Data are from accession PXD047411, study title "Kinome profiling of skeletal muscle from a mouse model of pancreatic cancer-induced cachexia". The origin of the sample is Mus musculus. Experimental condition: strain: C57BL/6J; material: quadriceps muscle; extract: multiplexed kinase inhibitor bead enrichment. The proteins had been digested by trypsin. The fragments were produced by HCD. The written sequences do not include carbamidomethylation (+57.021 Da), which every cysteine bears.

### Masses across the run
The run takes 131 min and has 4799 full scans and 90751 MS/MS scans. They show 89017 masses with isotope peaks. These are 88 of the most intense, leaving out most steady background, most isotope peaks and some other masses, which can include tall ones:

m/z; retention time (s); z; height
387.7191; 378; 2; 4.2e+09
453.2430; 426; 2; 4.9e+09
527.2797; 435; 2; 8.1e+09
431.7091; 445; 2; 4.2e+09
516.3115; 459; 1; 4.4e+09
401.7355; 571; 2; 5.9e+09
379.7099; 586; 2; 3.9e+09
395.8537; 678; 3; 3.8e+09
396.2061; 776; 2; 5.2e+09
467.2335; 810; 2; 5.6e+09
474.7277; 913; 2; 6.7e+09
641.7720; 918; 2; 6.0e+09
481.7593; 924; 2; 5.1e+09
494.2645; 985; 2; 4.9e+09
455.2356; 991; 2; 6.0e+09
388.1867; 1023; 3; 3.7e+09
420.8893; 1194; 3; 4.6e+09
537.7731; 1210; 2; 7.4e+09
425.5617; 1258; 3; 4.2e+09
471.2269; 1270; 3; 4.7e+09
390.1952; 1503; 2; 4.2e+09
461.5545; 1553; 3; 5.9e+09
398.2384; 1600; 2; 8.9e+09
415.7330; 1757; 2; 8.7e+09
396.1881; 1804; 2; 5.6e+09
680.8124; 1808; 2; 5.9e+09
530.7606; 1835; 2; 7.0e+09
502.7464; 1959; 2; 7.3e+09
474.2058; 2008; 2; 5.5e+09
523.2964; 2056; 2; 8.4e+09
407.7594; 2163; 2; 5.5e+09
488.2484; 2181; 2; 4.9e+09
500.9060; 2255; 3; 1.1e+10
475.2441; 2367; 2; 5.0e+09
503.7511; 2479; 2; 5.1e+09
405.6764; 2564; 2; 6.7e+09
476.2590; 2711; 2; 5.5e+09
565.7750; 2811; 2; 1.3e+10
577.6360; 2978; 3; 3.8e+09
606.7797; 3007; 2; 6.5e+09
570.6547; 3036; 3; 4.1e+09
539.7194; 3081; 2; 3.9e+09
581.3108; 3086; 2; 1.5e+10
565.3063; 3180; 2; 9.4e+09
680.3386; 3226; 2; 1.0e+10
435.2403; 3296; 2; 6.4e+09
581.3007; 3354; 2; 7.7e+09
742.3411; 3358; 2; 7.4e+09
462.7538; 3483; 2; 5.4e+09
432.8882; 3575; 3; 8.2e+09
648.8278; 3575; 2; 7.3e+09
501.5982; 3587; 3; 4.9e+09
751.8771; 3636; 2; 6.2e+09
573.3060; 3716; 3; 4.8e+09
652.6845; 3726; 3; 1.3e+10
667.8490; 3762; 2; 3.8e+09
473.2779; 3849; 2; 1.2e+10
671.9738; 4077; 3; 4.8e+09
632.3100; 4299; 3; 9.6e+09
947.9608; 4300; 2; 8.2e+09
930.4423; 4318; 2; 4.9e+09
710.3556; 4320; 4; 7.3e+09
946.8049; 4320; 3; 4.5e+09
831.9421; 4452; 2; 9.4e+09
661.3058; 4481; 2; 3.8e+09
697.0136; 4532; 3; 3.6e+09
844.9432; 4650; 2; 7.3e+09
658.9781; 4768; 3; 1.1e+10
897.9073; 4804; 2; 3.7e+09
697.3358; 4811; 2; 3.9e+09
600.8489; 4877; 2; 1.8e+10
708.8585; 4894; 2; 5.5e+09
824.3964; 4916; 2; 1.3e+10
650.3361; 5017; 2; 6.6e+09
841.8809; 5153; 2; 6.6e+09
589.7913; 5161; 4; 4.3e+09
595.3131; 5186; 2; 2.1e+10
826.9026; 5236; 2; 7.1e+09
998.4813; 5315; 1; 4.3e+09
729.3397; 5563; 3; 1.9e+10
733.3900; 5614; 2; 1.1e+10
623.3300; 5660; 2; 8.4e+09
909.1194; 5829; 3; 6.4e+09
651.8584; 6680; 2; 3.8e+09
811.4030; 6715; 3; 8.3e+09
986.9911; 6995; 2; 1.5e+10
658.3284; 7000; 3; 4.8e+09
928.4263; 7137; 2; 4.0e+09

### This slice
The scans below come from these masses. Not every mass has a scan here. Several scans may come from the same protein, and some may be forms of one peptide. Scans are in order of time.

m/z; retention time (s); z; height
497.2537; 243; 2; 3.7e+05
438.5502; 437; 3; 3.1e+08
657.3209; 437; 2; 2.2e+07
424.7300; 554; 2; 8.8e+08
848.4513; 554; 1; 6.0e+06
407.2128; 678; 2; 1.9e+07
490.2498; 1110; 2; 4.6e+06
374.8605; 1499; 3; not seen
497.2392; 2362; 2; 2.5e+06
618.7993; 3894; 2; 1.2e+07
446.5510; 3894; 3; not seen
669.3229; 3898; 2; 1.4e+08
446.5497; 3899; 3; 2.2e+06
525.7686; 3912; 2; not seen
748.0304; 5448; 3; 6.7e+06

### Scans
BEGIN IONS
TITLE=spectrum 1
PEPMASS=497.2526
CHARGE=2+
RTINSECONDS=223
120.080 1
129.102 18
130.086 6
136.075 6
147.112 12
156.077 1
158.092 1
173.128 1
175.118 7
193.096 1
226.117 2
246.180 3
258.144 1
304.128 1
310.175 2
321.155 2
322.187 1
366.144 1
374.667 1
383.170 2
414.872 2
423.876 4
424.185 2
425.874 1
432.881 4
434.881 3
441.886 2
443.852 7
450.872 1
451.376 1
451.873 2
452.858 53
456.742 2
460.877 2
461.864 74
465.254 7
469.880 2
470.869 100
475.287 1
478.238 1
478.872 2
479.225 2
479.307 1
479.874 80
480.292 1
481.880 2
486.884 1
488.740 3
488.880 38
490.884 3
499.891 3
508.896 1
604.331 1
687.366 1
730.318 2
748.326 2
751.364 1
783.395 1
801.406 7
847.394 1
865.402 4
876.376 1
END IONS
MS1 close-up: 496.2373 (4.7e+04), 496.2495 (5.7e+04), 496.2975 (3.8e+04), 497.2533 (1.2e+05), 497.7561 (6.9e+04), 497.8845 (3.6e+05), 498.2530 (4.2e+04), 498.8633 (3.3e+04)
What each peak is: 147.112 = y1 +K | 246.180 = y2 +V | 475.287 = y4 +QT | 604.331 = y5 +E | 751.364 = y6 +M[Oxidation] | 865.402 = y7 +N | 748.326 = b6 | 374.667 = b6++ | 847.394 = b7 +V | 129.102 = y1-H2O | 130.086 = y1-NH3 | 687.366 = y6-CH4SO | 801.406 = y7-CH4SO | 226.117 = b2-NH3 | 730.318 = b6-H2O | 783.395 = b7-CH4SO | 465.254 = precursor-CH4SO++ | 488.740 = precursor-NH3++
Candidate peptides:
1. KNM[Oxidation]EQTVK	probable, 90%
From: Myosin-4 (Myh4, Q5SX39) (or a close relative)

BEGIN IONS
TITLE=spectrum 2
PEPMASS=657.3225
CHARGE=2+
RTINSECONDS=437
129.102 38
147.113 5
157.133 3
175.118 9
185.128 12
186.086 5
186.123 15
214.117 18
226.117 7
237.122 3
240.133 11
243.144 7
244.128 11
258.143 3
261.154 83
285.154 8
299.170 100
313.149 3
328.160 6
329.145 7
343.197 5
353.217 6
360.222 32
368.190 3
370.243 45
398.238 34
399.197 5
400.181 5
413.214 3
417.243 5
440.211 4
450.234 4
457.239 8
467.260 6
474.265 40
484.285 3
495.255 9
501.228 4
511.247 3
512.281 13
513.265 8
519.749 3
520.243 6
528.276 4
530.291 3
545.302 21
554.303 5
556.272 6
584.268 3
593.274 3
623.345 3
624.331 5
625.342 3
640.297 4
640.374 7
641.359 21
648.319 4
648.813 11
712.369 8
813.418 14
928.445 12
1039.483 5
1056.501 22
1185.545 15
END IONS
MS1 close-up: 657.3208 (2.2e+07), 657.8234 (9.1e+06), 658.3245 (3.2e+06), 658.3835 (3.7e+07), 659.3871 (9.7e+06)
What each peak is: 175.118 = y1 +R | 417.243 = y3 +LE | 554.303 = y4 +H | 625.342 = y5 +A | 712.369 = y6 +S | 813.418 = y7 +T | 928.445 = y8 +D | 1056.501 = y9 +Q | 1185.545 = y10 +E | 593.274 = y10++ | 258.143 = b2 +KE | 501.228 = b4 +QD | 1039.483 = y9-NH3 | 519.749 = y9-H2O++ | 520.243 = y9-NH3++ | 240.133 = b2-H2O | 368.190 = b3-H2O | 584.268 = b5-H2O | 648.319 = precursor-H2O++ | 648.813 = precursor-NH3++
Candidate peptides:
1. KEQDTSAHLER	confident, 99%
From: Myosin-4 (Myh4, Q5SX39) (or a close relative)

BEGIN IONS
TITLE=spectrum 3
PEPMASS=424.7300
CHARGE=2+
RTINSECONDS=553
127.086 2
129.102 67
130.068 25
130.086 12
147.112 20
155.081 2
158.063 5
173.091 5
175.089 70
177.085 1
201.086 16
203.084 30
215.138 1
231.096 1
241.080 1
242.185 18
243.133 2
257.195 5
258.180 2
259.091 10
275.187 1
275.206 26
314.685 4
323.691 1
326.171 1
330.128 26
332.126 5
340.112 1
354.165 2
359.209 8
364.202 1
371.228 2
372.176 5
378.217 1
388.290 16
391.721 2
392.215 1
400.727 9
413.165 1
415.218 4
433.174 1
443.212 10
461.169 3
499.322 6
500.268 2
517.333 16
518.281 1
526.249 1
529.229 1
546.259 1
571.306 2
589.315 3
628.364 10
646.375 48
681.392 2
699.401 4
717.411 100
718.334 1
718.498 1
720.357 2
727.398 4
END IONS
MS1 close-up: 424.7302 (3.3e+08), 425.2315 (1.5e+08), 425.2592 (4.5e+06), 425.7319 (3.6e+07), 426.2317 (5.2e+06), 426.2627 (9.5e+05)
What each peak is: 147.112 = y1 +K | 275.206 = y2 +K | 388.290 = y3 +L | 517.333 = y4 +E | 646.375 = y5 +E | 323.691 = y5++ | 717.411 = y6 +A | 359.209 = y6++ | 203.084 = b2 +MA | 332.126 = b3 +E | 461.169 = b4 +E | 129.102 = y1-H2O | 130.086 = y1-NH3 | 257.195 = y2-H2O | 258.180 = y2-NH3 | 499.322 = y4-H2O | 628.364 = y5-H2O | 314.685 = y5-H2O++ | 699.401 = y6-H2O | 175.089 = a2 | 433.174 = a4 | 173.091 = internal AE-CO | 201.086 = internal AE | 215.138 = internal EL-CO | 231.096 = internal EE-CO | 241.080 = internal EE-H2O | 242.185 = internal LK | 243.133 = internal EL | 259.091 = internal EE | 330.128 = internal AEE | 354.165 = internal EEL-H2O | 371.228 = internal ELK | 372.176 = internal EEL | 443.212 = internal AEEL | 500.268 = internal EELK
Candidate peptides:
1. MAEELKK	confident, 99%
From: Myosin-4 (Myh4, Q5SX39) (or a close relative)

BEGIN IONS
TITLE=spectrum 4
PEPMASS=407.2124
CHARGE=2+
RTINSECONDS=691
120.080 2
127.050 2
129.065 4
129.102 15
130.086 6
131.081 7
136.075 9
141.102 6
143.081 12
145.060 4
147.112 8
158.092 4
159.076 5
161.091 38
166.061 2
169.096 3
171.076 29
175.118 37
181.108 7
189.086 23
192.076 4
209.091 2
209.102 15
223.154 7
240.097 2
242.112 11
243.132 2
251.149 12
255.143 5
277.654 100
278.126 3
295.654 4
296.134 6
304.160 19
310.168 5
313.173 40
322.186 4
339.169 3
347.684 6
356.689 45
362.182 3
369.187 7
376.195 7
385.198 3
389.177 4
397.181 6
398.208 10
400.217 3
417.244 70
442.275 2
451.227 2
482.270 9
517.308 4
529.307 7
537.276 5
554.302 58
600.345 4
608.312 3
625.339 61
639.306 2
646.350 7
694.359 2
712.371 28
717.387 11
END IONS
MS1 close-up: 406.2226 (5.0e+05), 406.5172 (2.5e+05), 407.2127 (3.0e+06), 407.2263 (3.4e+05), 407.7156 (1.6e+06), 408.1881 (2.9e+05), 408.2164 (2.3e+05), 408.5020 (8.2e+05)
Against scan 2, this peptide measures about 500.22 Da lighter. Recurring here: scan 2's y1, y3, y4, y5 and y6.
What each peak is: 175.118 = y1 +R | 304.160 = y2 +E | 417.244 = y3 +L | 554.302 = y4 +H | 277.654 = y4++ | 625.339 = y5 +A | 313.173 = y5++ | 712.371 = y6 +S | 356.689 = y6++ | 189.086 = b2 +TS | 397.181 = b4 +AH | 639.306 = b6 +LE | 158.092 = y1-NH3 | 400.217 = y3-NH3 | 537.276 = y4-NH3 | 608.312 = y5-NH3 | 694.359 = y6-H2O | 347.684 = y6-H2O++ | 171.076 = b2-H2O | 242.112 = b3-H2O | 161.091 = a2 | 369.187 = a4 | 398.208 = precursor-H2O++ | 131.081 = internal SA-CO | 159.076 = internal SA | 181.108 = internal AH-CO | 209.102 = internal AH | 223.154 = internal HL-CO | 243.132 = internal LE | 251.149 = internal HL | 296.134 = internal SAH | 322.186 = internal AHL | 451.227 = internal AHLE
Candidate peptides:
1. TSAHLER	confident, 99%
From: Myosin-4 (Myh4, Q5SX39) (or a close relative)

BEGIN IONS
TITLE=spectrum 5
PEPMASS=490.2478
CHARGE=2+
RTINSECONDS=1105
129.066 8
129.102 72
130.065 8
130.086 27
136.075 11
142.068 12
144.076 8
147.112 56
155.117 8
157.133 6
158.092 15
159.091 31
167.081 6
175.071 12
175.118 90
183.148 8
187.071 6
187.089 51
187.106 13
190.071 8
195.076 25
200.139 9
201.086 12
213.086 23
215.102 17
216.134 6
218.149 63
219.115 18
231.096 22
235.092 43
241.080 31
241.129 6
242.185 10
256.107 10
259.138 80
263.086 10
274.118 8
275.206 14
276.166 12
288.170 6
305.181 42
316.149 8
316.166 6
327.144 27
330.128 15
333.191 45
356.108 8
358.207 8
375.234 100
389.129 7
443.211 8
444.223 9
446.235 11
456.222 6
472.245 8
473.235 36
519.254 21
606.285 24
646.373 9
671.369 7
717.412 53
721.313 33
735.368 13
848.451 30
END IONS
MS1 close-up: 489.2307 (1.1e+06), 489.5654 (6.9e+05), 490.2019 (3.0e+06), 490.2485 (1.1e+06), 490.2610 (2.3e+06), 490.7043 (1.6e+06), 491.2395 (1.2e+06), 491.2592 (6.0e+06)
Relative to scan 3, the neutral mass is about 131.04 Da heavier. Recurring here: that scan's y1, y2, y5 and y6.
What each peak is: 147.112 = y1 +K | 275.206 = y2 +K | 646.373 = y5 +EEL | 717.412 = y6 +A | 848.451 = y7 +M | 263.086 = b2 +MM | 129.102 = y1-H2O | 130.086 = y1-NH3 | 235.092 = a2
Candidate peptides:
1. MMAEELKK	confident, 99%
From: Myosin-4 (Myh4, Q5SX39) (or a close relative)

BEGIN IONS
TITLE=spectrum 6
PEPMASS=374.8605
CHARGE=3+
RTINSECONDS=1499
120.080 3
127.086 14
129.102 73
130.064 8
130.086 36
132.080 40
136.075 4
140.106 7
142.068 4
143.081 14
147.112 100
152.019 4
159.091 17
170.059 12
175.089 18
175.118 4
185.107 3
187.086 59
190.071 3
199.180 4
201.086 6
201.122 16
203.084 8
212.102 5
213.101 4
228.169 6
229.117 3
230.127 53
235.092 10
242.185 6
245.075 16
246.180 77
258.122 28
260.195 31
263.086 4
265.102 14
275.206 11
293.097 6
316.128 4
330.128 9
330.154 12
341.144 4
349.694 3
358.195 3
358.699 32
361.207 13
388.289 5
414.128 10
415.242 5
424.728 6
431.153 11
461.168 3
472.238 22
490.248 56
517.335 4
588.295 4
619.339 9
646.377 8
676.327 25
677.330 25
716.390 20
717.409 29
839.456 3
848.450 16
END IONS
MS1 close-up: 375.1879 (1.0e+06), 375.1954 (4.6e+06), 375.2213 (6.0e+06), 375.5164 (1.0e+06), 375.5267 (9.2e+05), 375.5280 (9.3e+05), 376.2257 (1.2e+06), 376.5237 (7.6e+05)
What each peak is: 147.112 = y1 +K | 275.206 = y2 +K | 388.289 = y3 +L | 517.335 = y4 +E | 646.377 = y5 +E | 717.409 = y6 +A | 848.450 = y7 +M | 424.728 = y7++ | 490.248 = y8++ +M | 143.081 = b2 +AA | 129.102 = y1-H2O | 130.086 = y1-NH3 | 330.128 = internal AEE | 461.168 = internal MAEE
Candidate peptides:
1. AAMMAEELKK at M+1	confident, 99%
From: Myosin-4 (Myh4, Q5SX39) (or a close relative)

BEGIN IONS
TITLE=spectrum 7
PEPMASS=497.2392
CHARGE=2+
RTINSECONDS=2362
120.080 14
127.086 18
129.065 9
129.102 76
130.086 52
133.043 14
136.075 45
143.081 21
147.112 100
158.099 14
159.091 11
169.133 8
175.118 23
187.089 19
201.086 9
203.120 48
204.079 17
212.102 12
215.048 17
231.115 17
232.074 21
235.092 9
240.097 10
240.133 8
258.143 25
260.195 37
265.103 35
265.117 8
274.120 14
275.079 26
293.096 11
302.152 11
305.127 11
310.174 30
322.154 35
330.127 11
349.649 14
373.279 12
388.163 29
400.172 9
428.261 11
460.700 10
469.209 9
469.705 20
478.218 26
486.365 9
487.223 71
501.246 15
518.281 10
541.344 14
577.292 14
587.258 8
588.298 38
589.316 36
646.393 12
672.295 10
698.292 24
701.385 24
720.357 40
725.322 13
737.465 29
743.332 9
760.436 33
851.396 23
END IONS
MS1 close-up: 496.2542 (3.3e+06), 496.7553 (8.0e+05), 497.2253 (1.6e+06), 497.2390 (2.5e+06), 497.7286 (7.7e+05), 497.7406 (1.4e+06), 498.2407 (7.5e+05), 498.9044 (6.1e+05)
What each peak is: 147.112 = y1 +K | 260.195 = y2 +L | 518.281 = y4 +EE | 589.316 = y5 +A | 720.357 = y6 +M | 851.396 = y7 +M | 143.081 = b2 +AA | 274.120 = b3 +M | 129.102 = y1-H2O | 130.086 = y1-NH3 | 330.127 = internal AEE
Candidate peptides:
1. AAMMAEELK	confident, 99%
From: Myosin-4 (Myh4, Q5SX39) (or a close relative)

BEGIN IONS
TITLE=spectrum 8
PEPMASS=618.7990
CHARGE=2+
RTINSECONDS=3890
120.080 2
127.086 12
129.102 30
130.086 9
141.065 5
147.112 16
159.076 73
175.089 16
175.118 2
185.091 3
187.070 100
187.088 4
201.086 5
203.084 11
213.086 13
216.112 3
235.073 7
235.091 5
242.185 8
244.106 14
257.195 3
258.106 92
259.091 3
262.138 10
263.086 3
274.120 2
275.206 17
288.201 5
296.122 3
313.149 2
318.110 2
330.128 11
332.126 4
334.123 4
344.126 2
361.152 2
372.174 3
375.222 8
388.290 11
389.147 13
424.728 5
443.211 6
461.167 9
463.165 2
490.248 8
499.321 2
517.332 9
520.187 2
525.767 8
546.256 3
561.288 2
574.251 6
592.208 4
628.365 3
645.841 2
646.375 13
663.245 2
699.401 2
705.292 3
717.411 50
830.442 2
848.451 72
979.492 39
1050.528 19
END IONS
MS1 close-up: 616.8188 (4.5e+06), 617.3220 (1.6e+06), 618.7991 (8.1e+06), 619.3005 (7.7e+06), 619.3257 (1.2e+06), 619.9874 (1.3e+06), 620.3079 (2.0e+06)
Relative to scan 5, this peptide measures about 257.10 Da heavier. Recurring here: scan 5's y1, y2, y5, y6 and y7. Shifted by that mass: that scan's b2 to 520.187 (b5 here).
What each peak is: 147.112 = y1 +K | 275.206 = y2 +K | 388.290 = y3 +L | 517.332 = y4 +E | 646.375 = y5 +E | 717.411 = y6 +A | 848.451 = y7 +M | 424.728 = y7++ | 979.492 = y8 +M | 490.248 = y8++ | 1050.528 = y9 +A | 525.767 = y9++ | 561.288 = y10++ +A | 187.070 = b2 +DA | 258.106 = b3 +A | 389.147 = b4 +M | 520.187 = b5 +M | 129.102 = y1-H2O | 130.086 = y1-NH3 | 257.195 = y2-H2O | 499.321 = y4-H2O | 628.365 = y5-H2O | 699.401 = y6-H2O | 830.442 = y7-H2O | 159.076 = a2 | 361.152 = a4 | 175.089 = internal AM-CO | 201.086 = internal AE | 203.084 = internal AM | 235.091 = internal MM-CO | 242.185 = internal LK | 259.091 = internal EE | 263.086 = internal MM | 274.120 = internal AAM | 330.128 = internal AEE | 332.126 = internal MAE | 334.123 = internal AMM | 372.174 = internal EEL | 443.211 = internal AEEL | 461.167 = internal MAEE | 463.165 = internal MMAE
Candidate peptides:
1. DAAMMAEELKK	confident, 99%
From: Myosin-4 (Myh4, Q5SX39) (or a close relative)

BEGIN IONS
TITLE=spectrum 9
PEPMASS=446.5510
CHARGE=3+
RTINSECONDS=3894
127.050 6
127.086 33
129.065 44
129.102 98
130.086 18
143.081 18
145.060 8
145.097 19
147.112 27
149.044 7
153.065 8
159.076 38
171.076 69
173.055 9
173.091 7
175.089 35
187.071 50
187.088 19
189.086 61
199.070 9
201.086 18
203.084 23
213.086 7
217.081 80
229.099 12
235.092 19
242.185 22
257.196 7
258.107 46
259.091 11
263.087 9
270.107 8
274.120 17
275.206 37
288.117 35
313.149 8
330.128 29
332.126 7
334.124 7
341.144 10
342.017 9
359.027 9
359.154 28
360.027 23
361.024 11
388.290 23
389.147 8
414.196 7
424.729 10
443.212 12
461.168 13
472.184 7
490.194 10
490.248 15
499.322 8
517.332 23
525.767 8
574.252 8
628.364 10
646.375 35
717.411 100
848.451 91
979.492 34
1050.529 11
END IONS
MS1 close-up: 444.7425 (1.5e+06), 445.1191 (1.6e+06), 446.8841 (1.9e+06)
Against scan 8, the neutral mass is about 101.05 Da heavier. The peaks in common include that scan's y5, y6, y7, y7++, y8, y8++, y9 and y9++. Moved by the same mass: scan 8's b2 to 288.117 (b3 here), b3 to 359.154 (b4 here), b4 to 490.194 (b5 here).
What each peak is: 147.112 = y1 +K | 275.206 = y2 +K | 388.290 = y3 +L | 517.332 = y4 +E | 646.375 = y5 +E | 717.411 = y6 +A | 848.451 = y7 +M | 424.729 = y7++ | 979.492 = y8 +M | 490.248 = y8++ | 1050.529 = y9 +A | 525.767 = y9++ | 217.081 = b2 +TD | 288.117 = b3 +A | 359.154 = b4 +A | 490.194 = b5 +M | 129.102 = y1-H2O | 130.086 = y1-NH3 | 257.196 = y2-H2O | 499.322 = y4-H2O | 628.364 = y5-H2O | 199.070 = b2-H2O | 270.107 = b3-H2O | 341.144 = b4-H2O | 472.184 = b5-H2O | 189.086 = a2 | 143.081 = internal AA | 159.076 = internal DA-CO | 173.091 = internal AE-CO | 175.089 = internal AM-CO | 187.071 = internal DA | 201.086 = internal AE | 203.084 = internal AM | 235.092 = internal MM-CO | 242.185 = internal LK | 258.107 = internal DAA | 259.091 = internal EE | 263.087 = internal MM | 274.120 = internal AAM | 330.128 = internal AEE | 332.126 = internal MAE | 334.124 = internal AMM | 389.147 = internal DAAM | 443.212 = internal AEEL | 461.168 = internal MAEE
Candidate peptides:
1. TDAAMMAEELKK	confident, 99%
From: Myosin-4 (Myh4, Q5SX39) (or a close relative)

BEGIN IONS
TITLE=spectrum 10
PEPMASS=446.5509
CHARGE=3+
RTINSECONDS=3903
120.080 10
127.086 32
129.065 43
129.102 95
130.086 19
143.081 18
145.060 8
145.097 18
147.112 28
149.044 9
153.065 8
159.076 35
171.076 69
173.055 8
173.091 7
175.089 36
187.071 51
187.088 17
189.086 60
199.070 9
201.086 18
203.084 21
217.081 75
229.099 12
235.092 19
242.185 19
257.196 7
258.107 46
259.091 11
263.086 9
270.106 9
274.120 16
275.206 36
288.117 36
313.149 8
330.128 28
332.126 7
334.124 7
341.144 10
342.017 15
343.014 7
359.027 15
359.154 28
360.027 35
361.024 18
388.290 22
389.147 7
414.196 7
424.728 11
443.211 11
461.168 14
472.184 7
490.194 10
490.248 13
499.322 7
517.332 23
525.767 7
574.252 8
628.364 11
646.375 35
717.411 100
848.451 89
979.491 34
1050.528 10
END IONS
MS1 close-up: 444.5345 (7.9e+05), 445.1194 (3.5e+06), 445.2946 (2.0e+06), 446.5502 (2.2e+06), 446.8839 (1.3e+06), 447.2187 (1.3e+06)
Same precursor as scan 9 and at about the same time. Recurring here: scan 9's y5, y6, y7, y7++, y8, y8++, y9 and y9++.
What each peak is: 147.112 = y1 +K | 275.206 = y2 +K | 388.290 = y3 +L | 517.332 = y4 +E | 646.375 = y5 +E | 717.411 = y6 +A | 848.451 = y7 +M | 424.728 = y7++ | 979.491 = y8 +M | 490.248 = y8++ | 1050.528 = y9 +A | 525.767 = y9++ | 217.081 = b2 +TD | 288.117 = b3 +A | 359.154 = b4 +A | 490.194 = b5 +M | 129.102 = y1-H2O | 130.086 = y1-NH3 | 257.196 = y2-H2O | 499.322 = y4-H2O | 628.364 = y5-H2O | 199.070 = b2-H2O | 270.106 = b3-H2O | 341.144 = b4-H2O | 472.184 = b5-H2O | 189.086 = a2 | 143.081 = internal AA | 159.076 = internal DA-CO | 173.091 = internal AE-CO | 175.089 = internal AM-CO | 187.071 = internal DA | 201.086 = internal AE | 203.084 = internal AM | 235.092 = internal MM-CO | 242.185 = internal LK | 258.107 = internal DAA | 259.091 = internal EE | 263.086 = internal MM | 274.120 = internal AAM | 330.128 = internal AEE | 332.126 = internal MAE | 334.124 = internal AMM | 389.147 = internal DAAM | 443.211 = internal AEEL | 461.168 = internal MAEE
Candidate peptides:
1. TDAAMMAEELKK	confident, 99%
From: Myosin-4 (Myh4, Q5SX39) (or a close relative)

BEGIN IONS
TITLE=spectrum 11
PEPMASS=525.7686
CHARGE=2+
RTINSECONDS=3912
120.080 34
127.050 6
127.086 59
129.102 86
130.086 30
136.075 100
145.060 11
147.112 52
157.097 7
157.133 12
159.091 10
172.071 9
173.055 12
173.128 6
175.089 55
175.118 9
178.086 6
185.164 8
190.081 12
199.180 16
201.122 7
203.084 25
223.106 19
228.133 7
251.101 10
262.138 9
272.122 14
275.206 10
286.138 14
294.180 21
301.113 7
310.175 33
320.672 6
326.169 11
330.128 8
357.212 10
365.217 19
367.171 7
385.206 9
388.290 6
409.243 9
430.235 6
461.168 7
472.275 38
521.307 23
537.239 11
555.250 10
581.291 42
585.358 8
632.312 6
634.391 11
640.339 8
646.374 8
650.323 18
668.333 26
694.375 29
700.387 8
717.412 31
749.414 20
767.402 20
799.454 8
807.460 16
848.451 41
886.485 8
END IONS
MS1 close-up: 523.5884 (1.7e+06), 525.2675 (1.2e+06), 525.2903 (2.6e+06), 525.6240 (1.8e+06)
Compared with scan 5, the neutral mass is about 71.04 Da heavier. Shared peaks include scan 5's y1, y2, y5, y6 and y7.
What each peak is: 147.112 = y1 +K | 275.206 = y2 +K | 388.290 = y3 +L | 646.374 = y5 +EE | 717.412 = y6 +A | 848.451 = y7 +M | 203.084 = b2 +AM | 129.102 = y1-H2O | 130.086 = y1-NH3 | 700.387 = y6-NH3 | 175.089 = a2 | 330.128 = internal AEE | 461.168 = internal MAEE
Candidate peptides:
1. AMMAEELKK	confident, 99%
From: Myosin-4 (Myh4, Q5SX39) (or a close relative)

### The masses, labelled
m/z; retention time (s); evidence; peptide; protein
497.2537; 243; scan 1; KNM[Oxidation]EQTVK; Myh4 (or a close relative)
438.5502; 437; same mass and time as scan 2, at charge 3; KEQDTSAHLER; Myh4 (or a close relative)
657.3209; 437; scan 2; KEQDTSAHLER; Myh4 (or a close relative)
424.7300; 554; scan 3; MAEELKK; Myh4 (or a close relative)
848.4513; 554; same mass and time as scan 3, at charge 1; MAEELKK; Myh4 (or a close relative)
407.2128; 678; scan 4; TSAHLER; Myh4 (or a close relative)
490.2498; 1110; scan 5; MMAEELKK; Myh4 (or a close relative)
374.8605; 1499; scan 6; AAMMAEELKK at M+1; Myh4 (or a close relative)
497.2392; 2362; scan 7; AAMMAEELK; Myh4 (or a close relative)
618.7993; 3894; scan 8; DAAMMAEELKK; Myh4 (or a close relative)
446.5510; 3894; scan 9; TDAAMMAEELKK; Myh4 (or a close relative)
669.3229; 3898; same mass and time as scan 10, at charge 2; TDAAMMAEELKK; Myh4 (or a close relative)
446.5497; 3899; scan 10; TDAAMMAEELKK; Myh4 (or a close relative)
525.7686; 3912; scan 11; AMMAEELKK; Myh4 (or a close relative)
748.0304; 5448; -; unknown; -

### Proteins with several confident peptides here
- Scans 1, 2, 3, 4, 5, 6, 7, 8, 9, 10 and 11: 10 peptides of Myosin-4 (Myh4, Q5SX39). These scans cover residues 1764-1785 and 1788-1795 of its 1939 residues. Each could also come from a close relative.